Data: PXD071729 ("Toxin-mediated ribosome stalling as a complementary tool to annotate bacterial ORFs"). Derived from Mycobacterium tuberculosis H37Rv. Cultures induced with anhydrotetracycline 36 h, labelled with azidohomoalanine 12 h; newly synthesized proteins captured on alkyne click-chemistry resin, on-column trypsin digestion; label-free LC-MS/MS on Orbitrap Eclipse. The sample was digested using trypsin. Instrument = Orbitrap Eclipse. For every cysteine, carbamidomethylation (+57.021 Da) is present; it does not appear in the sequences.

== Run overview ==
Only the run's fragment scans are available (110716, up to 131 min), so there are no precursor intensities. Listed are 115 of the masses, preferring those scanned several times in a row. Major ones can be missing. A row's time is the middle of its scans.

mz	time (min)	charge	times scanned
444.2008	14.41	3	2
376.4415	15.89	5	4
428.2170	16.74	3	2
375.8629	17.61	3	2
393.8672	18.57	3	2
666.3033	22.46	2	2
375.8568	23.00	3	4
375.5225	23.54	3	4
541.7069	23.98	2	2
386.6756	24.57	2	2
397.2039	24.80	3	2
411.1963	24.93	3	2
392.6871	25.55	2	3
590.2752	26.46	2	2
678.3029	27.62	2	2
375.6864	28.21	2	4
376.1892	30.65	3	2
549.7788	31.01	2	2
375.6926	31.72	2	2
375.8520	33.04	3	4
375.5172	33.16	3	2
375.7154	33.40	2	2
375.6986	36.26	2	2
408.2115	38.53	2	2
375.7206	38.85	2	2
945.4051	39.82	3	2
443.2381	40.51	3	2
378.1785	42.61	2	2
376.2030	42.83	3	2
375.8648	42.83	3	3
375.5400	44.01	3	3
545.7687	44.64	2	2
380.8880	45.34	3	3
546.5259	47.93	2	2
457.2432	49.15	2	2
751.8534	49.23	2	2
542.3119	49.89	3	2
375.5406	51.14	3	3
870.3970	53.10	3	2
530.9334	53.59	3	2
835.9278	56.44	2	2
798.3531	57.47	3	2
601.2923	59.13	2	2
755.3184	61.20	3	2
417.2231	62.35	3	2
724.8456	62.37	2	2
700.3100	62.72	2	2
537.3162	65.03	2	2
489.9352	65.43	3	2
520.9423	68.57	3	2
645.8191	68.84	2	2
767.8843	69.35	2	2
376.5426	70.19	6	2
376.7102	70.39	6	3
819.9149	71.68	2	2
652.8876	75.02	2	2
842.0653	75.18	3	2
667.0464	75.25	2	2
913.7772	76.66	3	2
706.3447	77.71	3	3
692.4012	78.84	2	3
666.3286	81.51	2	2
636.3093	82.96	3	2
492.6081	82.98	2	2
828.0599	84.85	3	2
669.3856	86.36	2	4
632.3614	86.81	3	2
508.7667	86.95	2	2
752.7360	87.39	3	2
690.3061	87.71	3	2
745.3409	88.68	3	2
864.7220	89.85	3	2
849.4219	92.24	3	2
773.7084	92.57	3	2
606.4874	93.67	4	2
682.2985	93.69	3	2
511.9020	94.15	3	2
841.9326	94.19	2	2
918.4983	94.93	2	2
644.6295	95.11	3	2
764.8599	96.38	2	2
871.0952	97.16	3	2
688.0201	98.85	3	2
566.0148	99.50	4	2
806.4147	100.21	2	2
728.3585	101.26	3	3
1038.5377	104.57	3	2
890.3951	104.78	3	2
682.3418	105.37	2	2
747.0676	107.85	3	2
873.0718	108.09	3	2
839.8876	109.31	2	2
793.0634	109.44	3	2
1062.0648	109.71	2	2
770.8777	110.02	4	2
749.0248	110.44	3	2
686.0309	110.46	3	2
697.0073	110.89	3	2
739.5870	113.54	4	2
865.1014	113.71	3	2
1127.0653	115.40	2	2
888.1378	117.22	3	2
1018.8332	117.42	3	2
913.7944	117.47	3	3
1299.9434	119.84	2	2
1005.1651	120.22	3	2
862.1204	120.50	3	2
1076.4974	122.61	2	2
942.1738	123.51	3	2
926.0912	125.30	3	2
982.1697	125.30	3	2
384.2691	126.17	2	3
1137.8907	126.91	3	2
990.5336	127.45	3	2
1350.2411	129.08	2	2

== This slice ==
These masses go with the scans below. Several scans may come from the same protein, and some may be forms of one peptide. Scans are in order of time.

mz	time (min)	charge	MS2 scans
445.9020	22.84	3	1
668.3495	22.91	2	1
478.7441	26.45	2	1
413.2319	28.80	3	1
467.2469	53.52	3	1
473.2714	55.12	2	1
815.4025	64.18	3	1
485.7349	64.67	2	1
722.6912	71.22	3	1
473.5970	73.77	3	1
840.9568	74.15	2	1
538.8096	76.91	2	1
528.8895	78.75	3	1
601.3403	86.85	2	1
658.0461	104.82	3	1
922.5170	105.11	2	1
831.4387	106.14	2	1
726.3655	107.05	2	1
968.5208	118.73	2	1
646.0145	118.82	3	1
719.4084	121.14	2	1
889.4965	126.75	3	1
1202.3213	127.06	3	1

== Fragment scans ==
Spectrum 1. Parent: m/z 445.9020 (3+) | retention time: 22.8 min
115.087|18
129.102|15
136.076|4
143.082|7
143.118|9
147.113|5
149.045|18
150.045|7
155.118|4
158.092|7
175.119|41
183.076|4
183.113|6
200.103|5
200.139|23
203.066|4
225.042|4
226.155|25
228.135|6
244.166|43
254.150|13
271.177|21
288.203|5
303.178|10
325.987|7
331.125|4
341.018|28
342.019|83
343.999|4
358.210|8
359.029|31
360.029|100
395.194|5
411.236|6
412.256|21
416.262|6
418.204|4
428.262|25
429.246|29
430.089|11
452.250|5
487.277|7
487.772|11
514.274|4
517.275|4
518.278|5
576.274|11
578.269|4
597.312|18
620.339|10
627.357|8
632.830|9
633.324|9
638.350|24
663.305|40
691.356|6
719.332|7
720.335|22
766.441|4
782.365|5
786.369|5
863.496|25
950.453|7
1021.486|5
Hits:
- AASDQPKPEPAPK, 99%
Peak labels:
115.087|18 (a2)
129.102|15 (y1-H2O)
136.076|4 (?)
143.082|7 (b2)
143.118|9 (?)
147.113|5 (y1)
149.045|18 (?)
150.045|7 (?)
155.118|4 (?)
158.092|7 (?)
175.119|41 (?)
183.076|4 (?)
183.113|6 (?)
200.103|5 (?)
200.139|23 (?)
203.066|4 (?)
225.042|4 (?)
226.155|25 (y2-H2O)
228.135|6 (?)
244.166|43 (y2)
254.150|13 (?)
271.177|21 (?)
288.203|5 (?)
303.178|10 (?)
325.987|7 (?)
331.125|4 (internal SDQ)
341.018|28 (?)
342.019|83 (?)
343.999|4 (?)
358.210|8 (?)
359.029|31 (?)
360.029|100 (?)
395.194|5 (internal PEPA)
411.236|6 (?)
412.256|21 (y4)
416.262|6 (?)
418.204|4 (?)
428.262|25 (?)
429.246|29 (?)
430.089|11 (?)
452.250|5 (internal PKPE)
487.277|7 (y9-H2O++)
487.772|11 (y9-NH3++)
514.274|4 (?)
517.275|4 (?)
518.278|5 (?)
576.274|11 (?)
578.269|4 (?)
597.312|18 (y11++)
620.339|10 (y6-H2O)
627.357|8 (?)
632.830|9 (y12++)
633.324|9 (?)
638.350|24 (y6)
663.305|40 (?)
691.356|6 (?)
719.332|7 (?)
720.335|22 (?)
766.441|4 (y7)
782.365|5 (?)
786.369|5 (?)
863.496|25 (y8)
950.453|7 (?)
1021.486|5 (b10)

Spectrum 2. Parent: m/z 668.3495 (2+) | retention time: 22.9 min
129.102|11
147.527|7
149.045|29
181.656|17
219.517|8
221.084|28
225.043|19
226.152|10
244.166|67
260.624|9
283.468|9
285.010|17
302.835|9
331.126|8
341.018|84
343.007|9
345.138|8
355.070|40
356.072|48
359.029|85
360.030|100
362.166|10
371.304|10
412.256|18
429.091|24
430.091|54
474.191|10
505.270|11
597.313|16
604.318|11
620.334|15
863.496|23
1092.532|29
Same neutral mass as scan 1, at another charge and at about the same time. The peaks in common include scan 1's y2, y4, y8 and y11++.
Hits:
- AASDQPKPEPAPK, 90%
Peak labels:
129.102|11 (y1-H2O)
147.527|7 (?)
149.045|29 (?)
181.656|17 (?)
219.517|8 (?)
221.084|28 (?)
225.043|19 (?)
226.152|10 (?)
244.166|67 (y2)
260.624|9 (?)
283.468|9 (?)
285.010|17 (?)
302.835|9 (?)
331.126|8 (internal SDQ)
341.018|84 (?)
343.007|9 (?)
345.138|8 (b4)
355.070|40 (?)
356.072|48 (?)
359.029|85 (?)
360.030|100 (?)
362.166|10 (?)
371.304|10 (?)
412.256|18 (y4)
429.091|24 (?)
430.091|54 (?)
474.191|10 (?)
505.270|11 (?)
597.313|16 (y11++)
604.318|11 (?)
620.334|15 (y6-H2O)
863.496|23 (y8)
1092.532|29 (b11)

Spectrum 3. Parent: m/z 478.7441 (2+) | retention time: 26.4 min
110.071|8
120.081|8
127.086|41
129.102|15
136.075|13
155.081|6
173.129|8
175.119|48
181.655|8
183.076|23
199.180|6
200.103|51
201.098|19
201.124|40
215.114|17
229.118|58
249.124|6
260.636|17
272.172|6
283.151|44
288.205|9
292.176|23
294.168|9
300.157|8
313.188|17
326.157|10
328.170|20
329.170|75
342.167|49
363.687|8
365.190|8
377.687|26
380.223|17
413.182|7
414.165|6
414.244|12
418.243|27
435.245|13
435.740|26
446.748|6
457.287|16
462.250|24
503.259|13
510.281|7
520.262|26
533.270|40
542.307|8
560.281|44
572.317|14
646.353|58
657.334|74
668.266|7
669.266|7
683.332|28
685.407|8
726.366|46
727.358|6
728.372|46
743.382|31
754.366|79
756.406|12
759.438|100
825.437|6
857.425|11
Hits:
- VEAPGGEAAR, 99%
Peak labels:
110.071|8 (?)
120.081|8 (?)
127.086|41 (?)
129.102|15 (?)
136.075|13 (?)
155.081|6 (?)
173.129|8 (?)
175.119|48 (y1)
181.655|8 (?)
183.076|23 (?)
199.180|6 (?)
200.103|51 (?)
201.098|19 (?)
201.124|40 (a2)
215.114|17 (?)
229.118|58 (b2)
249.124|6 (?)
260.636|17 (?)
272.172|6 (?)
283.151|44 (?)
288.205|9 (?)
292.176|23 (?)
294.168|9 (?)
300.157|8 (b3)
313.188|17 (?)
326.157|10 (?)
328.170|20 (?)
329.170|75 (y7++)
342.167|49 (?)
363.687|8 (?)
365.190|8 (?)
377.687|26 (?)
380.223|17 (?)
413.182|7 (?)
414.165|6 (?)
414.244|12 (?)
418.243|27 (?)
435.245|13 (?)
435.740|26 (?)
446.748|6 (?)
457.287|16 (?)
462.250|24 (?)
503.259|13 (y5)
510.281|7 (?)
520.262|26 (?)
533.270|40 (?)
542.307|8 (?)
560.281|44 (y6)
572.317|14 (?)
646.353|58 (?)
657.334|74 (y7)
668.266|7 (?)
669.266|7 (?)
683.332|28 (?)
685.407|8 (?)
726.366|46 (?)
727.358|6 (?)
728.372|46 (y8)
743.382|31 (?)
754.366|79 (?)
756.406|12 (?)
759.438|100 (?)
825.437|6 (?)
857.425|11 (?)

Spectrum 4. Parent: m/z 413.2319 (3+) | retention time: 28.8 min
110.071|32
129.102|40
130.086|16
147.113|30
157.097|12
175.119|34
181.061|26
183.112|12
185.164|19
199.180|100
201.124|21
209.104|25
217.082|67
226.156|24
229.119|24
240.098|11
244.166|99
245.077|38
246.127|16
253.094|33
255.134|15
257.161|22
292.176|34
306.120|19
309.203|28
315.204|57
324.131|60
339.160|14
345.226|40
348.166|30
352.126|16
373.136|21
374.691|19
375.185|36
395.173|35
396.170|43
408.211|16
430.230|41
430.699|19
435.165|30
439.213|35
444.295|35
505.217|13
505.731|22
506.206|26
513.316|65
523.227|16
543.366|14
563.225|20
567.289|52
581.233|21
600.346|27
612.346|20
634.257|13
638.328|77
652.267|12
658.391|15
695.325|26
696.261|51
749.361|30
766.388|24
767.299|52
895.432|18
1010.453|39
Hits:
- NRHTADVVAVR, 99%
Peak labels:
110.071|32 (Imm-H)
129.102|40 (?)
130.086|16 (?)
147.113|30 (?)
157.097|12 (?)
175.119|34 (y1)
181.061|26 (?)
183.112|12 (?)
185.164|19 (?)
199.180|100 (?)
201.124|21 (?)
209.104|25 (?)
217.082|67 (?)
226.156|24 (?)
229.119|24 (?)
240.098|11 (?)
244.166|99 (?)
245.077|38 (?)
246.127|16 (b4-H2O++)
253.094|33 (?)
255.134|15 (b4++)
257.161|22 (y2-NH3)
292.176|34 (?)
306.120|19 (?)
309.203|28 (?)
315.204|57 (?)
324.131|60 (?)
339.160|14 (b6-H2O++)
345.226|40 (y3)
348.166|30 (b6++)
352.126|16 (?)
373.136|21 (?)
374.691|19 (?)
375.185|36 (?)
395.173|35 (?)
396.170|43 (?)
408.211|16 (b3)
430.230|41 (?)
430.699|19 (?)
435.165|30 (?)
439.213|35 (?)
444.295|35 (y4)
505.217|13 (?)
505.731|22 (?)
506.206|26 (?)
513.316|65 (?)
523.227|16 (?)
543.366|14 (y5)
563.225|20 (?)
567.289|52 (?)
581.233|21 (?)
600.346|27 (?)
612.346|20 (?)
634.257|13 (?)
638.328|77 (?)
652.267|12 (?)
658.391|15 (y6)
695.325|26 (b6)
696.261|51 (?)
749.361|30 (?)
766.388|24 (?)
767.299|52 (?)
895.432|18 (?)
1010.453|39 (?)
Another precursor seems to contribute: IIDEQAHDAPK, charge 3, m/z 412.88; its peaks: 147.11 = y1 | 244.17 = y2 | 315.20 = y3 | 430.23 = y4 | 567.29 = y5 | 638.33 = y6 | 766.39 = y7 | 895.43 = y8 | 1010.45 = y9

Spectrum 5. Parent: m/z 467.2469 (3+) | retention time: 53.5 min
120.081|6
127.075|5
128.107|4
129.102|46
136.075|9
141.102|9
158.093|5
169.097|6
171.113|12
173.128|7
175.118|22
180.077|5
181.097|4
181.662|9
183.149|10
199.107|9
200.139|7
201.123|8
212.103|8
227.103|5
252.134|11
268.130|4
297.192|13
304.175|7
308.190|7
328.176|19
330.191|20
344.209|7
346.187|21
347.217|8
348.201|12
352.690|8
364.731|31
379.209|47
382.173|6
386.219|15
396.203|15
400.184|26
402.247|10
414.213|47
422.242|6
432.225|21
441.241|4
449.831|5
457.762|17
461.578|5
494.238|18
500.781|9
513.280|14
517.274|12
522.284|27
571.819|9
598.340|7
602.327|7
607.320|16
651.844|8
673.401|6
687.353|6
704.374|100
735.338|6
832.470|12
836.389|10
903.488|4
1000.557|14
Hits:
- PTSNPAKPLDGFR, 90%
Peak labels:
120.081|6 (Imm-F)
127.075|5 (?)
128.107|4 (?)
129.102|46 (?)
136.075|9 (?)
141.102|9 (?)
158.093|5 (y1-NH3)
169.097|6 (?)
171.113|12 (a2)
173.128|7 (?)
175.118|22 (y1)
180.077|5 (?)
181.097|4 (b2-H2O)
181.662|9 (?)
183.149|10 (?)
199.107|9 (b2)
200.139|7 (?)
201.123|8 (?)
212.103|8 (?)
227.103|5 (?)
252.134|11 (?)
268.130|4 (b3-H2O)
297.192|13 (internal PAK)
304.175|7 (y2-H2O)
308.190|7 (?)
328.176|19 (?)
330.191|20 (?)
344.209|7 (?)
346.187|21 (?)
347.217|8 (?)
348.201|12 (?)
352.690|8 (y6++)
364.731|31 (?)
379.209|47 (y3)
382.173|6 (b4-H2O)
386.219|15 (?)
396.203|15 (?)
400.184|26 (b4)
402.247|10 (?)
414.213|47 (?)
422.242|6 (?)
432.225|21 (?)
441.241|4 (?)
449.831|5 (?)
457.762|17 (?)
461.578|5 (precursor-NH3+++)
494.238|18 (y4)
500.781|9 (y9++)
513.280|14 (?)
517.274|12 (?)
522.284|27 (?)
571.819|9 (?)
598.340|7 (?)
602.327|7 (?)
607.320|16 (y5)
651.844|8 (y12++)
673.401|6 (?)
687.353|6 (y6-NH3)
704.374|100 (y6)
735.338|6 (?)
832.470|12 (y7)
836.389|10 (?)
903.488|4 (?)
1000.557|14 (y9)

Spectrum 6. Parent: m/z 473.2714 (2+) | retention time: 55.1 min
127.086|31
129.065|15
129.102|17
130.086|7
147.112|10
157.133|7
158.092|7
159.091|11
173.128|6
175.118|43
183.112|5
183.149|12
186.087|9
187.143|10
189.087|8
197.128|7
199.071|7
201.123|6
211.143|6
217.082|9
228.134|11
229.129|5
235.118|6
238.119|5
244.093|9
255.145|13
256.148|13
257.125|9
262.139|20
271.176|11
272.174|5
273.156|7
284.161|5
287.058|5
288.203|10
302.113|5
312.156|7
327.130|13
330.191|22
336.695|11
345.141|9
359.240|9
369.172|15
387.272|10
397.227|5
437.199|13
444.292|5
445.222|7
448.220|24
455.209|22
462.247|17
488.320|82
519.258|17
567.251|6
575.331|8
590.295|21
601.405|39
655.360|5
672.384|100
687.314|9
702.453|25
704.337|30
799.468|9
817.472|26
Hits:
- GADTITVIR, 99%
Peak labels:
127.086|31 (?)
129.065|15 (b2)
129.102|17 (?)
130.086|7 (?)
147.112|10 (?)
157.133|7 (?)
158.092|7 (y1-NH3)
159.091|11 (?)
173.128|6 (?)
175.118|43 (y1)
183.112|5 (?)
183.149|12 (?)
186.087|9 (?)
187.143|10 (?)
189.087|8 (?)
197.128|7 (?)
199.071|7 (?)
201.123|6 (?)
211.143|6 (?)
217.082|9 (?)
228.134|11 (?)
229.129|5 (?)
235.118|6 (?)
238.119|5 (?)
244.093|9 (b3)
255.145|13 (?)
256.148|13 (?)
257.125|9 (?)
262.139|20 (?)
271.176|11 (y2-NH3)
272.174|5 (?)
273.156|7 (?)
284.161|5 (?)
287.058|5 (?)
288.203|10 (y2)
302.113|5 (?)
312.156|7 (?)
327.130|13 (b4-H2O)
330.191|22 (?)
336.695|11 (?)
345.141|9 (b4)
359.240|9 (?)
369.172|15 (?)
387.272|10 (y3)
397.227|5 (?)
437.199|13 (?)
444.292|5 (?)
445.222|7 (?)
448.220|24 (?)
455.209|22 (?)
462.247|17 (?)
488.320|82 (y4)
519.258|17 (?)
567.251|6 (?)
575.331|8 (?)
590.295|21 (?)
601.405|39 (y5)
655.360|5 (?)
672.384|100 (?)
687.314|9 (?)
702.453|25 (y6)
704.337|30 (?)
799.468|9 (y7-H2O)
817.472|26 (y7)
Another precursor seems to contribute: GALNAAWDK, charge 2, m/z 473.24; its peaks: 147.11 = y1 | 262.14 = y2 | 448.22 = y3 | 519.26 = y4 | 590.30 = y5 | 704.34 = y6

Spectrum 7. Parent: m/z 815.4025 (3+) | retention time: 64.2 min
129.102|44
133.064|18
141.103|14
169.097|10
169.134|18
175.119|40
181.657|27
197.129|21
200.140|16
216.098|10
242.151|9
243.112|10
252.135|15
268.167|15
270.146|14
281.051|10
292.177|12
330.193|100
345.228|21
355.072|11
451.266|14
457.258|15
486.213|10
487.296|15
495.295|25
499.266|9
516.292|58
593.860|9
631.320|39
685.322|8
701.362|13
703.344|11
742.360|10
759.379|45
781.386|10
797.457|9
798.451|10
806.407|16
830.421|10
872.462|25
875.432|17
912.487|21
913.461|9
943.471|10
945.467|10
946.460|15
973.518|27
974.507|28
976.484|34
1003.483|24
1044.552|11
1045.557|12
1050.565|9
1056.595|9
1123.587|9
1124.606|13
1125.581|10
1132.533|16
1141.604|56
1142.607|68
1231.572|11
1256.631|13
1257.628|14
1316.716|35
Hits: unidentified
Part of the spectrum fits: AAVGTTSDINQQDPATLQDGGNLR, charge 3, m/z 814.73; its peaks: 175.12 = y1 | 242.15 = b3 | 516.29 = y5 | 631.32 = y6 | 759.38 = y7 | 872.46 = y8 | 1256.63 = y12

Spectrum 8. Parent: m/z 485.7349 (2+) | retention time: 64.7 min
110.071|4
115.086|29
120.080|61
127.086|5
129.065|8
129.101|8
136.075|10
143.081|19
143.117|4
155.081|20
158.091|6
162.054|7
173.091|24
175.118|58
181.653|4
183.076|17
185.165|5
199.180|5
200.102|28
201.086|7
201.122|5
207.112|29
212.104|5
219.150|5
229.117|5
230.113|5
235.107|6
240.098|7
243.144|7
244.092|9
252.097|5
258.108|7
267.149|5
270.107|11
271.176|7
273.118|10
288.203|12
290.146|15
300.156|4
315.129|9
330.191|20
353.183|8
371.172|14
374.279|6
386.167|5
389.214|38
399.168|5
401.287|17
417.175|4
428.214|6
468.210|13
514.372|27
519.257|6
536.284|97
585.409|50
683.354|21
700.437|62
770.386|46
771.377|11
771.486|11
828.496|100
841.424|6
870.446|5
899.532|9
Hits:
- EASFFVDR, 99%
Peak labels:
110.071|4 (?)
115.086|29 (?)
120.080|61 (Imm-F)
127.086|5 (?)
129.065|8 (?)
129.101|8 (?)
136.075|10 (?)
143.081|19 (?)
143.117|4 (?)
155.081|20 (?)
158.091|6 (y1-NH3)
162.054|7 (?)
173.091|24 (a2)
175.118|58 (y1)
181.653|4 (?)
183.076|17 (b2-H2O)
185.165|5 (?)
199.180|5 (?)
200.102|28 (?)
201.086|7 (b2)
201.122|5 (?)
207.112|29 (?)
212.104|5 (?)
219.150|5 (?)
229.117|5 (?)
230.113|5 (?)
235.107|6 (?)
240.098|7 (?)
243.144|7 (?)
244.092|9 (?)
252.097|5 (?)
258.108|7 (?)
267.149|5 (?)
270.107|11 (b3-H2O)
271.176|7 (?)
273.118|10 (y2-NH3)
288.203|12 (?)
290.146|15 (y2)
300.156|4 (?)
315.129|9 (?)
330.191|20 (?)
353.183|8 (?)
371.172|14 (?)
374.279|6 (?)
386.167|5 (?)
389.214|38 (y3)
399.168|5 (?)
401.287|17 (?)
417.175|4 (b4-H2O)
428.214|6 (?)
468.210|13 (?)
514.372|27 (?)
519.257|6 (y4-NH3)
536.284|97 (y4)
585.409|50 (?)
683.354|21 (y5)
700.437|62 (?)
770.386|46 (y6)
771.377|11 (?)
771.486|11 (?)
828.496|100 (?)
841.424|6 (y7)
870.446|5 (?)
899.532|9 (?)
Another precursor seems to contribute: AAGADALIIR, charge 2, m/z 485.79; its peaks: 143.08 = b2 | 200.10 = b3 | 288.20 = y2 | 386.17 = b5 | 401.29 = y3 | 514.37 = y4 | 585.41 = y5 | 700.44 = y6 | 828.50 = y8 | 899.53 = y9

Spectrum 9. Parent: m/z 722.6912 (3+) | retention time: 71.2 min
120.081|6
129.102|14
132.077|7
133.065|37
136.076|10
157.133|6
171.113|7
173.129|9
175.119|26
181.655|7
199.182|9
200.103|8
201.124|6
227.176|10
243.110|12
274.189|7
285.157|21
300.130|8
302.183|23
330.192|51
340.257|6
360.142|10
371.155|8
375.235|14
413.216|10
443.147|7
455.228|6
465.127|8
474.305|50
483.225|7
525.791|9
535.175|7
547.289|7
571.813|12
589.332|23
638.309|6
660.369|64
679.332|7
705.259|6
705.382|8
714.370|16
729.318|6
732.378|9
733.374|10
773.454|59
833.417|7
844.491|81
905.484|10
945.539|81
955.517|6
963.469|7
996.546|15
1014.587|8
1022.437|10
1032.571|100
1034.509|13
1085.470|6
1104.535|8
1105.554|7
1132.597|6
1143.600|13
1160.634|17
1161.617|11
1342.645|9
Hits: no reliable match
Part of the spectrum fits: LGNQSTALADVSIR, charge 2, m/z 722.89; its peaks: 171.11 = b2 | 175.12 = y1 | 285.16 = b3 | 375.24 = y3 | 413.22 = b4 | 474.31 = y4 | 589.33 = y5 | 660.37 = y6 | 773.45 = y7 | 844.49 = y8 | 945.54 = y9 | 1032.57 = y10 | 1160.63 = y11

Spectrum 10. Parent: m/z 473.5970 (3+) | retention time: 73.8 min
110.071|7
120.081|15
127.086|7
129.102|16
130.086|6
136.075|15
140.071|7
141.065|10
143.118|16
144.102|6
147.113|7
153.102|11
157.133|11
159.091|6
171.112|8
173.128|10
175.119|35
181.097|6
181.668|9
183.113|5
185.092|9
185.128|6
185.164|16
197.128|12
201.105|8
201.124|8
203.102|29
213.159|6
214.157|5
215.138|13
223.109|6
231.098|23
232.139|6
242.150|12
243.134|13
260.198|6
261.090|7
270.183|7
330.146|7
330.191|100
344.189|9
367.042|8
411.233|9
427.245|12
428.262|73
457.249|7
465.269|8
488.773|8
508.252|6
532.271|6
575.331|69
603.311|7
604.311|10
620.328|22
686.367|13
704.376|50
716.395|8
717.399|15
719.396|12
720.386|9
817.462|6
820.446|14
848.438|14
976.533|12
Hits:
- TELVGVTVAGHAHK, 90%
Peak labels:
110.071|7 (Imm-H)
120.081|15 (?)
127.086|7 (?)
129.102|16 (y1-H2O)
130.086|6 (y1-NH3)
136.075|15 (?)
140.071|7 (?)
141.065|10 (?)
143.118|16 (?)
144.102|6 (?)
147.113|7 (y1)
153.102|11 (?)
157.133|11 (?)
159.091|6 (?)
171.112|8 (?)
173.128|10 (?)
175.119|35 (?)
181.097|6 (?)
181.668|9 (?)
183.113|5 (?)
185.092|9 (?)
185.128|6 (?)
185.164|16 (?)
197.128|12 (?)
201.105|8 (?)
201.124|8 (?)
203.102|29 (a2)
213.159|6 (?)
214.157|5 (?)
215.138|13 (?)
223.109|6 (?)
231.098|23 (b2)
232.139|6 (?)
242.150|12 (?)
243.134|13 (?)
260.198|6 (?)
261.090|7 (?)
270.183|7 (?)
330.146|7 (?)
330.191|100 (?)
344.189|9 (?)
367.042|8 (?)
411.233|9 (?)
427.245|12 (?)
428.262|73 (?)
457.249|7 (?)
465.269|8 (?)
488.773|8 (y10++)
508.252|6 (?)
532.271|6 (?)
575.331|69 (?)
603.311|7 (?)
604.311|10 (?)
620.328|22 (y6)
686.367|13 (?)
704.376|50 (?)
716.395|8 (?)
717.399|15 (?)
719.396|12 (y7)
720.386|9 (?)
817.462|6 (?)
820.446|14 (y8)
848.438|14 (?)
976.533|12 (y10)

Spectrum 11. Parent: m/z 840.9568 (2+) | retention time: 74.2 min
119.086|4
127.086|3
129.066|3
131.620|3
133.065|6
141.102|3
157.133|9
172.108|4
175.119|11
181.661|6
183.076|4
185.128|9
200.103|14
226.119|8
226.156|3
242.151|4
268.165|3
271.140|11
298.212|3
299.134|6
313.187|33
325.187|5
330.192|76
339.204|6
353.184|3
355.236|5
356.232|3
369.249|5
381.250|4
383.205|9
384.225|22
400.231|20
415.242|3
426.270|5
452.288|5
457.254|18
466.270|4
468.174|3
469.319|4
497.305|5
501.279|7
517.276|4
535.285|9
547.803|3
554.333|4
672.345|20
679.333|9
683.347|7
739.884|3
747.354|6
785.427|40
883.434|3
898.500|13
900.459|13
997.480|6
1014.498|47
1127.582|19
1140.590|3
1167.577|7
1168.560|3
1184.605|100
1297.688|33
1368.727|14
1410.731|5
Hits:
- LAQALGINDLGNTPQR, 99%
Peak labels:
119.086|4 (?)
127.086|3 (?)
129.066|3 (?)
131.620|3 (?)
133.065|6 (?)
141.102|3 (?)
157.133|9 (a2)
172.108|4 (internal AQ-CO)
175.119|11 (y1)
181.661|6 (?)
183.076|4 (?)
185.128|9 (b2)
200.103|14 (internal AQ)
226.119|8 (internal PQ)
226.156|3 (?)
242.151|4 (internal ALG)
268.165|3 (?)
271.140|11 (internal AQA)
298.212|3 (?)
299.134|6 (?)
313.187|33 (b3)
325.187|5 (?)
330.192|76 (?)
339.204|6 (?)
353.184|3 (?)
355.236|5 (internal ALGI)
356.232|3 (a4)
369.249|5 (?)
381.250|4 (?)
383.205|9 (y3-NH3)
384.225|22 (b4)
400.231|20 (y3)
415.242|3 (?)
426.270|5 (?)
452.288|5 (?)
457.254|18 (?)
466.270|4 (?)
468.174|3 (?)
469.319|4 (?)
497.305|5 (b5)
501.279|7 (y4)
517.276|4 (?)
535.285|9 (?)
547.803|3 (?)
554.333|4 (b6)
672.345|20 (y6)
679.333|9 (?)
683.347|7 (?)
739.884|3 (y14-H2O++)
747.354|6 (?)
785.427|40 (y7)
883.434|3 (y8-NH3)
898.500|13 (?)
900.459|13 (y8)
997.480|6 (y9-NH3)
1014.498|47 (y9)
1127.582|19 (y10)
1140.590|3 (?)
1167.577|7 (y11-NH3)
1168.560|3 (?)
1184.605|100 (y11)
1297.688|33 (y12)
1368.727|14 (y13)
1410.731|5 (?)

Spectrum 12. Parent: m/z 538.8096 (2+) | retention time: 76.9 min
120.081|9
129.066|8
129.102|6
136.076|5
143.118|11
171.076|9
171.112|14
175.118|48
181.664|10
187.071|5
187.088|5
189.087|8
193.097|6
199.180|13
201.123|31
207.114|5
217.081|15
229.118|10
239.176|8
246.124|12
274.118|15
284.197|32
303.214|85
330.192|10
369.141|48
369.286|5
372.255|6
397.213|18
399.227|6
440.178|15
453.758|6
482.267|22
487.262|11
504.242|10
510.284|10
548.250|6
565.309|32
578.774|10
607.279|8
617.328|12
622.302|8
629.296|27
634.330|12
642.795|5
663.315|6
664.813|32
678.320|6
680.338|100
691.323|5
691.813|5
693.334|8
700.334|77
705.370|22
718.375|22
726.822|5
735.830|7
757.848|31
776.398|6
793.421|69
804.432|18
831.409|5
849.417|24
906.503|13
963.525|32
Hits:
- LGLIDFDKR, 99%
Peak labels:
120.081|9 (Imm-F)
129.066|8 (?)
129.102|6 (?)
136.076|5 (?)
143.118|11 (a2)
171.076|9 (?)
171.112|14 (b2)
175.118|48 (y1)
181.664|10 (?)
187.071|5 (?)
187.088|5 (?)
189.087|8 (?)
193.097|6 (?)
199.180|13 (?)
201.123|31 (?)
207.114|5 (?)
217.081|15 (?)
229.118|10 (?)
239.176|8 (?)
246.124|12 (?)
274.118|15 (?)
284.197|32 (b3)
303.214|85 (y2)
330.192|10 (?)
369.141|48 (?)
369.286|5 (?)
372.255|6 (?)
397.213|18 (y6++)
399.227|6 (internal GLID)
440.178|15 (?)
453.758|6 (y7++)
482.267|22 (y8++)
487.262|11 (?)
504.242|10 (?)
510.284|10 (?)
548.250|6 (?)
565.309|32 (y4)
578.774|10 (?)
607.279|8 (?)
617.328|12 (?)
622.302|8 (?)
629.296|27 (?)
634.330|12 (?)
642.795|5 (?)
663.315|6 (y5-NH3)
664.813|32 (?)
678.320|6 (?)
680.338|100 (y5)
691.323|5 (?)
691.813|5 (?)
693.334|8 (?)
700.334|77 (?)
705.370|22 (?)
718.375|22 (?)
726.822|5 (?)
735.830|7 (?)
757.848|31 (?)
776.398|6 (y6-NH3)
793.421|69 (y6)
804.432|18 (?)
831.409|5 (?)
849.417|24 (?)
906.503|13 (y7)
963.525|32 (y8)
Another precursor seems to contribute: DLMTLDVDR, charge 2, m/z 539.27; its peaks: 229.12 = b2 | 504.24 = y4 | 617.33 = y5 | 718.38 = y6 | 849.42 = y7

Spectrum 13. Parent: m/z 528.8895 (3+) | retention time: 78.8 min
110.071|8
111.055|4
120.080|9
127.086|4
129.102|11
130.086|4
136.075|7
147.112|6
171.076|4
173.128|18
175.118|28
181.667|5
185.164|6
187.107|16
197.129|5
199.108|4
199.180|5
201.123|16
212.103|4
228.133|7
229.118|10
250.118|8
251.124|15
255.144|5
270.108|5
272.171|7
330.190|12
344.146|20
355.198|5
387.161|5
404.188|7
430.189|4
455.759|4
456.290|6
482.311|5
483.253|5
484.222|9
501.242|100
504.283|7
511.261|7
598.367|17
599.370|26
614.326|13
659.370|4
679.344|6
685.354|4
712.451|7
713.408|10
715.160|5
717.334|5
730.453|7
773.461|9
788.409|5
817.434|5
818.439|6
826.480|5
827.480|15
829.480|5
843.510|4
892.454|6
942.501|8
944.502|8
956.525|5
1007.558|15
Hits: unidentified

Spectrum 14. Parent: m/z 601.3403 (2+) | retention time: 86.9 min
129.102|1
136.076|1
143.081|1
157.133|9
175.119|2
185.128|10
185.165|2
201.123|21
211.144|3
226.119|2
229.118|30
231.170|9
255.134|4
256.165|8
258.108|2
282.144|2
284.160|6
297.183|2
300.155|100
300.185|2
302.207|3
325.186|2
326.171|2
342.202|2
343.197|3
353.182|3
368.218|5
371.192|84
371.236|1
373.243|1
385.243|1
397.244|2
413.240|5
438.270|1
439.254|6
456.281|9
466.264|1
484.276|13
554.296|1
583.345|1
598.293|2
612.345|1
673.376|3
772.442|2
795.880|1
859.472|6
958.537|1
Hits:
- AATVSVAAWGIR, 90%
Peak labels:
129.102|1 (?)
136.076|1 (?)
143.081|1 (b2)
157.133|9 (?)
175.119|2 (y1)
185.128|10 (?)
185.165|2 (?)
201.123|21 (?)
211.144|3 (?)
226.119|2 (b3-H2O)
229.118|30 (?)
231.170|9 (?)
255.134|4 (?)
256.165|8 (?)
258.108|2 (?)
282.144|2 (?)
284.160|6 (?)
297.183|2 (?)
300.155|100 (?)
300.185|2 (?)
302.207|3 (?)
325.186|2 (b4-H2O)
326.171|2 (?)
342.202|2 (?)
343.197|3 (b4)
353.182|3 (?)
368.218|5 (?)
371.192|84 (?)
371.236|1 (?)
373.243|1 (?)
385.243|1 (?)
397.244|2 (?)
413.240|5 (?)
438.270|1 (?)
439.254|6 (?)
456.281|9 (?)
466.264|1 (?)
484.276|13 (?)
554.296|1 (?)
583.345|1 (?)
598.293|2 (?)
612.345|1 (?)
673.376|3 (y6)
772.442|2 (y7)
795.880|1 (?)
859.472|6 (y8)
958.537|1 (y9)

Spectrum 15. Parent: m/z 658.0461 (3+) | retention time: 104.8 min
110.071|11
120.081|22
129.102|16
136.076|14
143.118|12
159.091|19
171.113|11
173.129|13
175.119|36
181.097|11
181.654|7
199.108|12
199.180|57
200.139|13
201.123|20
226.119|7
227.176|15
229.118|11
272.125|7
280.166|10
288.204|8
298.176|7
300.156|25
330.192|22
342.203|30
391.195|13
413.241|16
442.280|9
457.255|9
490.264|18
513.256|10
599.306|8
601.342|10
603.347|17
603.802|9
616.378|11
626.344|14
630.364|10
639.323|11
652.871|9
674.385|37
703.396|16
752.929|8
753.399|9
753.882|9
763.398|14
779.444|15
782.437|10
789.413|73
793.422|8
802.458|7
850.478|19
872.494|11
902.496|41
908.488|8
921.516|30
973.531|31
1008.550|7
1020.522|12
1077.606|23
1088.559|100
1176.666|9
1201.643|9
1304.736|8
Hits:
- AVPTVVTGAVGVAAYEALRK, 99%
Peak labels:
110.071|11 (?)
120.081|22 (?)
129.102|16 (y1-H2O)
136.076|14 (Imm-Y)
143.118|12 (a2)
159.091|19 (?)
171.113|11 (b2)
173.129|13 (?)
175.119|36 (?)
181.097|11 (?)
181.654|7 (?)
199.108|12 (?)
199.180|57 (?)
200.139|13 (y3-NH3++)
201.123|20 (?)
226.119|7 (?)
227.176|15 (?)
229.118|11 (?)
272.125|7 (?)
280.166|10 (?)
288.204|8 (?)
298.176|7 (?)
300.156|25 (?)
330.192|22 (?)
342.203|30 (?)
391.195|13 (?)
413.241|16 (?)
442.280|9 (?)
457.255|9 (?)
490.264|18 (?)
513.256|10 (?)
599.306|8 (?)
601.342|10 (y18+++)
603.347|17 (?)
603.802|9 (?)
616.378|11 (y5)
626.344|14 (?)
630.364|10 (?)
639.323|11 (?)
652.871|9 (y13++)
674.385|37 (?)
703.396|16 (y14++)
752.929|8 (y15++)
753.399|9 (?)
753.882|9 (?)
763.398|14 (?)
779.444|15 (y6)
782.437|10 (?)
789.413|73 (?)
793.422|8 (?)
802.458|7 (y16++)
850.478|19 (y7)
872.494|11 (?)
902.496|41 (?)
908.488|8 (?)
921.516|30 (y8)
973.531|31 (?)
1008.550|7 (?)
1020.522|12 (?)
1077.606|23 (y10)
1088.559|100 (?)
1176.666|9 (y11)
1201.643|9 (?)
1304.736|8 (y13)
Another precursor seems to contribute: LLDALDALVSER, charge 2, m/z 657.87; its peaks: 175.12 = y1 | 227.18 = b2 | 342.20 = b3 | 391.20 = y3 | 413.24 = b4 | 490.26 = y4 | 603.35 = y5 | 674.39 = y6 | 789.41 = y7 | 902.50 = y8 | 973.53 = y9 | 1088.56 = y10 | 1201.64 = y11

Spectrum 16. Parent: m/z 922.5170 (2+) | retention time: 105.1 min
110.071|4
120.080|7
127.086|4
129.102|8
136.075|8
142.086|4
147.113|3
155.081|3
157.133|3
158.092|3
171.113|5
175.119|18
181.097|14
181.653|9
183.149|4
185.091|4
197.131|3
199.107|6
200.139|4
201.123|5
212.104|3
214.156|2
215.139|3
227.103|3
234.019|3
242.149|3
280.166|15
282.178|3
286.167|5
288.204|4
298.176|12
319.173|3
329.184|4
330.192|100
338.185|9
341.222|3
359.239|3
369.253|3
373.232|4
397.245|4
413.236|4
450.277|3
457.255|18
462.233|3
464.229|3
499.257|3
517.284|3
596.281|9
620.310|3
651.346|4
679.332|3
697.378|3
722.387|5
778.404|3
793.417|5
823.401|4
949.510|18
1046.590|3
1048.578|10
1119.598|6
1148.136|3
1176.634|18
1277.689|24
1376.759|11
Compared with scan 15, this peptide measures about 128.10 Da lighter. Shared peaks include scan 15's b2. Moved by the same mass: scan 15's y6 to 651.35 (y5 here), y7 to 722.39 (y6 here), y8 to 793.42 (y7 here), y10 to 949.51 (y9 here), y11 to 1048.58 (y10 here).
Hits:
- AVPTVVTGAVGVAAYEALR, 99%
Peak labels:
110.071|4 (?)
120.080|7 (?)
127.086|4 (?)
129.102|8 (?)
136.075|8 (Imm-Y)
142.086|4 (?)
147.113|3 (?)
155.081|3 (?)
157.133|3 (?)
158.092|3 (y1-NH3)
171.113|5 (b2)
175.119|18 (y1)
181.097|14 (?)
181.653|9 (?)
183.149|4 (?)
185.091|4 (?)
197.131|3 (?)
199.107|6 (?)
200.139|4 (?)
201.123|5 (?)
212.104|3 (?)
214.156|2 (?)
215.139|3 (?)
227.103|3 (?)
234.019|3 (?)
242.149|3 (internal VAA)
280.166|15 (internal VPT-H2O)
282.178|3 (?)
286.167|5 (?)
288.204|4 (y2)
298.176|12 (internal VPT)
319.173|3 (?)
329.184|4 (internal VTGA)
330.192|100 (?)
338.185|9 (?)
341.222|3 (?)
359.239|3 (y3)
369.253|3 (?)
373.232|4 (?)
397.245|4 (internal VPTV)
413.236|4 (?)
450.277|3 (b5-H2O)
457.255|18 (?)
462.233|3 (?)
464.229|3 (?)
499.257|3 (?)
517.284|3 (?)
596.281|9 (?)
620.310|3 (?)
651.346|4 (y5)
679.332|3 (?)
697.378|3 (?)
722.387|5 (y6)
778.404|3 (?)
793.417|5 (y7)
823.401|4 (?)
949.510|18 (y9)
1046.590|3 (?)
1048.578|10 (y10)
1119.598|6 (y11)
1148.136|3 (?)
1176.634|18 (y12)
1277.689|24 (y13)
1376.759|11 (y14)

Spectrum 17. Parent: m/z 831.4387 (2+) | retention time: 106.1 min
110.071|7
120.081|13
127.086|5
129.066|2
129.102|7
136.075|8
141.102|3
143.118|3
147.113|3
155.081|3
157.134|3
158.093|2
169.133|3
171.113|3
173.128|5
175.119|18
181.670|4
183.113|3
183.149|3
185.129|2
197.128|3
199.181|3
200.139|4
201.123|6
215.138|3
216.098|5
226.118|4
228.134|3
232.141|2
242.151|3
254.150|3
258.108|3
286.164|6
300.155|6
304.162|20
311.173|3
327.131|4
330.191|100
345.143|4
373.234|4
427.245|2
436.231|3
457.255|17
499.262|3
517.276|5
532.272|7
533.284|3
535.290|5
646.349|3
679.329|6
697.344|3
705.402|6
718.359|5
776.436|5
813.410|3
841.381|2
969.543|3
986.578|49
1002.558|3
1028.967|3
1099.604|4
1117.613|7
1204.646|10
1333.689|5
Hits:
- LSQESMPLAGLVFNR, 99%
Peak labels:
110.071|7 (?)
120.081|13 (Imm-F)
127.086|5 (?)
129.066|2 (?)
129.102|7 (?)
136.075|8 (?)
141.102|3 (?)
143.118|3 (?)
147.113|3 (?)
155.081|3 (?)
157.134|3 (?)
158.093|2 (y1-NH3)
169.133|3 (?)
171.113|3 (?)
173.128|5 (a2)
175.119|18 (y1)
181.670|4 (?)
183.113|3 (b2-H2O)
183.149|3 (?)
185.129|2 (?)
197.128|3 (?)
199.181|3 (?)
200.139|4 (?)
201.123|6 (b2)
215.138|3 (?)
216.098|5 (?)
226.118|4 (?)
228.134|3 (?)
232.141|2 (?)
242.151|3 (internal LAG)
254.150|3 (?)
258.108|3 (?)
286.164|6 (?)
300.155|6 (?)
304.162|20 (?)
311.173|3 (b3-H2O)
327.131|4 (?)
330.191|100 (?)
345.143|4 (?)
373.234|4 (?)
427.245|2 (?)
436.231|3 (y3)
457.255|17 (?)
499.262|3 (?)
517.276|5 (?)
532.272|7 (?)
533.284|3 (?)
535.290|5 (y4)
646.349|3 (?)
679.329|6 (?)
697.344|3 (?)
705.402|6 (y6)
718.359|5 (?)
776.436|5 (y7)
813.410|3 (?)
841.381|2 (?)
969.543|3 (y9-NH3)
986.578|49 (y9)
1002.558|3 (?)
1028.967|3 (?)
1099.604|4 (?)
1117.613|7 (y10)
1204.646|10 (y11)
1333.689|5 (y12)

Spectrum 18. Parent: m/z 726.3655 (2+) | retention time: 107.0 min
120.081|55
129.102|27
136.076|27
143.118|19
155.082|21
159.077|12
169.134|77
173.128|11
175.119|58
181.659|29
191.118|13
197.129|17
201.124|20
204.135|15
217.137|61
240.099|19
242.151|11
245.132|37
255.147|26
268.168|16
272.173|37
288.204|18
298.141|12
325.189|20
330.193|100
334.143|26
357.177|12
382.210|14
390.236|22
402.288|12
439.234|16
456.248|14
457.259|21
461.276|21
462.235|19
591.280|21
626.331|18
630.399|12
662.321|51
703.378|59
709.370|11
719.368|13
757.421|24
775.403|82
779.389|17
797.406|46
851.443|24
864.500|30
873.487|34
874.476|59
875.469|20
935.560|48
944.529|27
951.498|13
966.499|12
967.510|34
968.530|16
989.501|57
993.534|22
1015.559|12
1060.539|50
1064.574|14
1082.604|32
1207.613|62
Hits:
- LMFADVLAEASER, 99%
Peak labels:
120.081|55 (Imm-F)
129.102|27 (?)
136.076|27 (?)
143.118|19 (?)
155.082|21 (?)
159.077|12 (?)
169.134|77 (?)
173.128|11 (?)
175.119|58 (y1)
181.659|29 (?)
191.118|13 (?)
197.129|17 (?)
201.124|20 (?)
204.135|15 (?)
217.137|61 (a2)
240.099|19 (?)
242.151|11 (?)
245.132|37 (b2)
255.147|26 (?)
268.168|16 (?)
272.173|37 (?)
288.204|18 (?)
298.141|12 (?)
325.189|20 (?)
330.193|100 (?)
334.143|26 (internal FAD)
357.177|12 (?)
382.210|14 (?)
390.236|22 (?)
402.288|12 (?)
439.234|16 (?)
456.248|14 (?)
457.259|21 (?)
461.276|21 (?)
462.235|19 (y4)
591.280|21 (y5)
626.331|18 (?)
630.399|12 (?)
662.321|51 (y6)
703.378|59 (?)
709.370|11 (?)
719.368|13 (?)
757.421|24 (?)
775.403|82 (y7)
779.389|17 (?)
797.406|46 (?)
851.443|24 (?)
864.500|30 (?)
873.487|34 (?)
874.476|59 (y8)
875.469|20 (?)
935.560|48 (?)
944.529|27 (?)
951.498|13 (?)
966.499|12 (?)
967.510|34 (?)
968.530|16 (?)
989.501|57 (y9)
993.534|22 (?)
1015.559|12 (?)
1060.539|50 (y10)
1064.574|14 (?)
1082.604|32 (?)
1207.613|62 (y11)

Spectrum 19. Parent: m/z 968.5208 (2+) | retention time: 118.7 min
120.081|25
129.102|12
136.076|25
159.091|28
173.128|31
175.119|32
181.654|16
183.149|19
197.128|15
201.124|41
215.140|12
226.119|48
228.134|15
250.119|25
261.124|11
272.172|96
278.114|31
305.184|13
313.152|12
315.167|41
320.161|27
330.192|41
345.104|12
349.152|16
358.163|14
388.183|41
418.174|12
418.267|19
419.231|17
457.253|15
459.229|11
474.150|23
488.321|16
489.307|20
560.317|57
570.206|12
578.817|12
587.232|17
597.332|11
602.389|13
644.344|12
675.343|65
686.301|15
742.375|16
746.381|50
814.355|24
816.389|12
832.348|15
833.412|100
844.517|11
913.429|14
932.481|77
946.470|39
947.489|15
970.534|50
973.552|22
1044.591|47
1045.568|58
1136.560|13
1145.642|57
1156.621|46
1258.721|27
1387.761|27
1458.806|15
Hits:
- SINYAELTAELELALASK, 99%
Peak labels:
120.081|25 (?)
129.102|12 (y1-H2O)
136.076|25 (Imm-Y)
159.091|28 (?)
173.128|31 (a2)
175.119|32 (?)
181.654|16 (?)
183.149|19 (?)
197.128|15 (?)
201.124|41 (b2)
215.140|12 (?)
226.119|48 (?)
228.134|15 (?)
250.119|25 (?)
261.124|11 (?)
272.172|96 (?)
278.114|31 (?)
305.184|13 (y3)
313.152|12 (?)
315.167|41 (b3)
320.161|27 (?)
330.192|41 (?)
345.104|12 (?)
349.152|16 (internal NYA)
358.163|14 (?)
388.183|41 (?)
418.174|12 (?)
418.267|19 (y4)
419.231|17 (?)
457.253|15 (?)
459.229|11 (?)
474.150|23 (?)
488.321|16 (?)
489.307|20 (y5)
560.317|57 (?)
570.206|12 (?)
578.817|12 (?)
587.232|17 (?)
597.332|11 (?)
602.389|13 (y6)
644.344|12 (?)
675.343|65 (?)
686.301|15 (?)
742.375|16 (?)
746.381|50 (?)
814.355|24 (?)
816.389|12 (?)
832.348|15 (?)
833.412|100 (?)
844.517|11 (y8)
913.429|14 (?)
932.481|77 (?)
946.470|39 (?)
947.489|15 (?)
970.534|50 (?)
973.552|22 (y9)
1044.591|47 (y10)
1045.568|58 (?)
1136.560|13 (?)
1145.642|57 (y11)
1156.621|46 (?)
1258.721|27 (y12)
1387.761|27 (y13)
1458.806|15 (y14)

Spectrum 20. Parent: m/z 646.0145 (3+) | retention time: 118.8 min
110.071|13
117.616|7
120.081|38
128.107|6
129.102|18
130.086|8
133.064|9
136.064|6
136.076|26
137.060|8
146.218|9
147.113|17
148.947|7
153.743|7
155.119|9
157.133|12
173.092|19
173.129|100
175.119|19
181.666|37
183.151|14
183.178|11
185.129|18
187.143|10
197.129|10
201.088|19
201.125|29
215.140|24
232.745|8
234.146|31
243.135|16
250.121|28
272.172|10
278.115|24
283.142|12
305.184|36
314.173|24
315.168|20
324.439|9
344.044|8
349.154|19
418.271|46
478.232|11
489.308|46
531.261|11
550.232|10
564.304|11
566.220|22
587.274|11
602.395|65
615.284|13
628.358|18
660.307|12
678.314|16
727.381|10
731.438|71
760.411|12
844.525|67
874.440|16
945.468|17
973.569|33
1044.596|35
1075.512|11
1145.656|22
Same neutral mass as scan 19, at another charge and at about the same time. The peaks in common include that scan's y3, y4, y5, y6, y8, y9, y10 and y11.
Hits:
- SINYAELTAELELALASK, 99%
Peak labels:
110.071|13 (?)
117.616|7 (?)
120.081|38 (?)
128.107|6 (?)
129.102|18 (y1-H2O)
130.086|8 (y1-NH3)
133.064|9 (?)
136.064|6 (?)
136.076|26 (Imm-Y)
137.060|8 (?)
146.218|9 (?)
147.113|17 (y1)
148.947|7 (?)
153.743|7 (?)
155.119|9 (?)
157.133|12 (internal LA-CO)
173.092|19 (internal TA)
173.129|100 (a2)
175.119|19 (?)
181.666|37 (?)
183.151|14 (?)
183.178|11 (?)
185.129|18 (internal LA)
187.143|10 (?)
197.129|10 (internal LT-H2O)
201.088|19 (internal AE)
201.125|29 (b2)
215.140|24 (internal LT)
232.745|8 (?)
234.146|31 (y2)
243.135|16 (internal EL)
250.121|28 (internal NY-CO)
272.172|10 (?)
278.115|24 (internal NY)
283.142|12 (?)
305.184|36 (y3)
314.173|24 (internal AEL)
315.168|20 (b3)
324.439|9 (?)
344.044|8 (?)
349.154|19 (internal NYA)
418.271|46 (y4)
478.232|11 (b4)
489.308|46 (y5)
531.261|11 (b5-H2O)
550.232|10 (?)
564.304|11 (?)
566.220|22 (?)
587.274|11 (?)
602.395|65 (y6)
615.284|13 (?)
628.358|18 (?)
660.307|12 (b6-H2O)
678.314|16 (b6)
727.381|10 (?)
731.438|71 (y7)
760.411|12 (?)
844.525|67 (y8)
874.440|16 (b8-H2O)
945.468|17 (b9-H2O)
973.569|33 (y9)
1044.596|35 (y10)
1075.512|11 (b10-NH3)
1145.656|22 (y11)

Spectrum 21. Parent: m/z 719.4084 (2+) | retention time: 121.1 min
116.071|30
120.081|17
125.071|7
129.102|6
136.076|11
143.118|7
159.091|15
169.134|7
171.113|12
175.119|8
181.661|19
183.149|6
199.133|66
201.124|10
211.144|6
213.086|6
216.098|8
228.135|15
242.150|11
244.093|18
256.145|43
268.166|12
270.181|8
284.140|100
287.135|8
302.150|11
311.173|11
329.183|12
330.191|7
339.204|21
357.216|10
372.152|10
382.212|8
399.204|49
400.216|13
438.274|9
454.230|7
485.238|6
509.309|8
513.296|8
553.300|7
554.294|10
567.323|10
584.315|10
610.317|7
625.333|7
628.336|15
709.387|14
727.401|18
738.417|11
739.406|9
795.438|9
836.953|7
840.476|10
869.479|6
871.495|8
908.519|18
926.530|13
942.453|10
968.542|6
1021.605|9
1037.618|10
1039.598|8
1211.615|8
Hits:
- INTALATALGLPWP, 99%
Peak labels:
116.071|30 (y1)
120.081|17 (?)
125.071|7 (?)
129.102|6 (?)
136.076|11 (?)
143.118|7 (?)
159.091|15 (Imm-W)
169.134|7 (?)
171.113|12 (?)
175.119|8 (?)
181.661|19 (?)
183.149|6 (?)
199.133|66 (?)
201.124|10 (?)
211.144|6 (?)
213.086|6 (?)
216.098|8 (?)
228.135|15 (b2)
242.150|11 (internal ALG)
244.093|18 (?)
256.145|43 (?)
268.166|12 (internal GLP)
270.181|8 (?)
284.140|100 (y2-H2O)
287.135|8 (internal NTA)
302.150|11 (y2)
311.173|11 (b3-H2O)
329.183|12 (b3)
330.191|7 (?)
339.204|21 (?)
357.216|10 (internal TALA)
372.152|10 (?)
382.212|8 (b4-H2O)
399.204|49 (y3)
400.216|13 (b4)
438.274|9 (?)
454.230|7 (?)
485.238|6 (?)
509.309|8 (?)
513.296|8 (b5)
553.300|7 (?)
554.294|10 (?)
567.323|10 (b6-NH3)
584.315|10 (?)
610.317|7 (?)
625.333|7 (?)
628.336|15 (?)
709.387|14 (?)
727.401|18 (?)
738.417|11 (b8-H2O)
739.406|9 (b8-NH3)
795.438|9 (?)
836.953|7 (?)
840.476|10 (?)
869.479|6 (?)
871.495|8 (?)
908.519|18 (b10-H2O)
926.530|13 (b10)
942.453|10 (?)
968.542|6 (?)
1021.605|9 (b11-H2O)
1037.618|10 (?)
1039.598|8 (b11)
1211.615|8 (?)

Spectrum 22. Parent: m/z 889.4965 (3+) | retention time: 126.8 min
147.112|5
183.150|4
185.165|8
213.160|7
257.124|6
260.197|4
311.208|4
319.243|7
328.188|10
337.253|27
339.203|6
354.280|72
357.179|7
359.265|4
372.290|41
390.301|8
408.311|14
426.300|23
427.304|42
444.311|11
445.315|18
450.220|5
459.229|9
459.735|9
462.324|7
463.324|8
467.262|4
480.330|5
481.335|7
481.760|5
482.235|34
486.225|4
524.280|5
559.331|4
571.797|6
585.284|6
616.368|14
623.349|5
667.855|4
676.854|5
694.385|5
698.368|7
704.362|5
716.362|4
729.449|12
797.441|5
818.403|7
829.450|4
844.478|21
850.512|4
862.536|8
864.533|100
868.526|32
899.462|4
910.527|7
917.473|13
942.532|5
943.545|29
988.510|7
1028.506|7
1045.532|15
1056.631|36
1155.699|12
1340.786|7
Hits:
- VLDFTQNVAGPLAGQVLVDLGAEVIK, 99%
Peak labels:
147.112|5 (y1)
183.150|4 (?)
185.165|8 (a2)
213.160|7 (b2)
257.124|6 (internal AGQ)
260.197|4 (y2)
311.208|4 (?)
319.243|7 (?)
328.188|10 (b3)
337.253|27 (?)
339.203|6 (internal AGPL)
354.280|72 (?)
357.179|7 (internal DLGA)
359.265|4 (y3)
372.290|41 (?)
390.301|8 (?)
408.311|14 (?)
426.300|23 (?)
427.304|42 (?)
444.311|11 (?)
445.315|18 (?)
450.220|5 (?)
459.229|9 (?)
459.735|9 (?)
462.324|7 (?)
463.324|8 (?)
467.262|4 (internal PLAGQ)
480.330|5 (?)
481.335|7 (?)
481.760|5 (?)
482.235|34 (?)
486.225|4 (?)
524.280|5 (?)
559.331|4 (?)
571.797|6 (?)
585.284|6 (?)
616.368|14 (y6)
623.349|5 (?)
667.855|4 (?)
676.854|5 (?)
694.385|5 (?)
698.368|7 (?)
704.362|5 (b6)
716.362|4 (?)
729.449|12 (y7)
797.441|5 (?)
818.403|7 (b7)
829.450|4 (?)
844.478|21 (y8)
850.512|4 (?)
862.536|8 (?)
864.533|100 (?)
868.526|32 (?)
899.462|4 (b8-H2O)
910.527|7 (?)
917.473|13 (b8)
942.532|5 (?)
943.545|29 (y9)
988.510|7 (b9)
1028.506|7 (b10-NH3)
1045.532|15 (b10)
1056.631|36 (y10)
1155.699|12 (y11)
1340.786|7 (y13)

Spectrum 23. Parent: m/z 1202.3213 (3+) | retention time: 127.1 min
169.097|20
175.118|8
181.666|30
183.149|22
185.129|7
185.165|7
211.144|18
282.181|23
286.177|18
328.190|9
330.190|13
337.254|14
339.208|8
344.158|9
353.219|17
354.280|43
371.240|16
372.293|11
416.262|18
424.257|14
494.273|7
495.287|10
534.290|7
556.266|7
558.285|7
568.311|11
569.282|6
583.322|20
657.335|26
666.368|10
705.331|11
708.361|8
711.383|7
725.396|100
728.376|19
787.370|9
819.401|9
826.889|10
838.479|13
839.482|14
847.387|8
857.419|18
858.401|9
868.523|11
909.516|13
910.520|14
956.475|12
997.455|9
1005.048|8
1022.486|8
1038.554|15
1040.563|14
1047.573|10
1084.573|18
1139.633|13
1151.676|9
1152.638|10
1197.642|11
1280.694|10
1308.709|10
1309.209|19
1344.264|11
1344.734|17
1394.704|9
Hits:
- VLDFTQNVAGPLAGQVLVDLGAEVIKVEAPGGEAAR at M+1, 85%
Peak labels:
169.097|20 (?)
175.118|8 (y1)
181.666|30 (?)
183.149|22 (?)
185.129|7 (?)
185.165|7 (a2)
211.144|18 (?)
282.181|23 (?)
286.177|18 (?)
328.190|9 (b3)
330.190|13 (?)
337.254|14 (?)
339.208|8 (?)
344.158|9 (?)
353.219|17 (?)
354.280|43 (?)
371.240|16 (?)
372.293|11 (?)
416.262|18 (?)
424.257|14 (?)
494.273|7 (?)
495.287|10 (?)
534.290|7 (?)
556.266|7 (?)
558.285|7 (b5-H2O)
568.311|11 (?)
569.282|6 (?)
583.322|20 (?)
657.335|26 (y7)
666.368|10 (?)
705.331|11 (?)
708.361|8 (?)
711.383|7 (?)
725.396|100 (?)
728.376|19 (y8)
787.370|9 (?)
819.401|9 (?)
826.889|10 (?)
838.479|13 (?)
839.482|14 (?)
847.387|8 (?)
857.419|18 (y9)
858.401|9 (?)
868.523|11 (?)
909.516|13 (?)
910.520|14 (?)
956.475|12 (y10)
997.455|9 (?)
1005.048|8 (?)
1022.486|8 (?)
1038.554|15 (y21-NH3++)
1040.563|14 (?)
1047.573|10 (?)
1084.573|18 (y11)
1139.633|13 (y23++)
1151.676|9 (?)
1152.638|10 (?)
1197.642|11 (y12)
1280.694|10 (?)
1308.709|10 (y27++)
1309.209|19 (y27++ M+1)
1344.264|11 (y28++)
1344.734|17 (?)
1394.704|9 (?)

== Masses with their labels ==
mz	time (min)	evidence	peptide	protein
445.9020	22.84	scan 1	AASDQPKPEPAPK	Rv3272
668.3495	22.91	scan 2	AASDQPKPEPAPK	Rv3272
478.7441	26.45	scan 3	VEAPGGEAAR	Rv3272
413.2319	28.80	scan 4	NRHTADVVAVR	mazF4
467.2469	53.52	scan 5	PTSNPAKPLDGFR	Rv3272
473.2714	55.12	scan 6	GADTITVIR	Rv3272
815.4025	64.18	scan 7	no label	-
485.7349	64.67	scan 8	EASFFVDR	bagB
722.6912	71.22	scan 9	no label	-
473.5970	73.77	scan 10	TELVGVTVAGHAHK	rpmF
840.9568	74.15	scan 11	LAQALGINDLGNTPQR	bagB
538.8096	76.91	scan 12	LGLIDFDKR	rpmF
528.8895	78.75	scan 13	no label	-
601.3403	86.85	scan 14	AATVSVAAWGIR	Rv0968
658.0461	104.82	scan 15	AVPTVVTGAVGVAAYEALRK	Rv0968
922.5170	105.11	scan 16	AVPTVVTGAVGVAAYEALR	Rv0968
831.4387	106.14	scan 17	LSQESMPLAGLVFNR	bagB
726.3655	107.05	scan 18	LMFADVLAEASER	Rv0968
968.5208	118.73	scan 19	SINYAELTAELELALASK	Rv3272
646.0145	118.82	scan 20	SINYAELTAELELALASK	Rv3272
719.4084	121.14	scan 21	INTALATALGLPWP	mazF4
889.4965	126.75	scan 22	VLDFTQNVAGPLAGQVLVDLGAEVIK	Rv3272
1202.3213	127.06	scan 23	VLDFTQNVAGPLAGQVLVDLGAEVIKVEAPGGEAAR at M+1	Rv3272

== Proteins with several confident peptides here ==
- Scans 1, 2, 3, 5, 6, 19, 20, 22 and 23: 7 peptides of Probable fatty acyl-CoA transferase Rv3272 (Rv3272, P96877). These scans cover residues 2-50, 225-237, 296-313 and 356-364 of its 394 residues.
- Scans 4 and 21: 2 peptides of Endoribonuclease MazF4 (mazF4, P9WII5). These scans cover residues 30-40 and 92-105 of its 105 residues.
- Scans 8, 11 and 17: 3 peptides of ATPase BagB (bagB, I6Y498). These scans cover residues 61-76 and 262-284 of its 386 residues.
- Scans 10 and 12: 2 peptides of Large ribosomal subunit protein bL32 (rpmF, P9WH99). These scans cover residues 25-38 and 49-57 of its 57 residues.
- Scans 14, 15, 16 and 18: 4 peptides of Uncharacterized protein Rv0968 (Rv0968, P9WKL9). These scans cover residues 10-29, 38-49 and 67-79 of its 98 residues.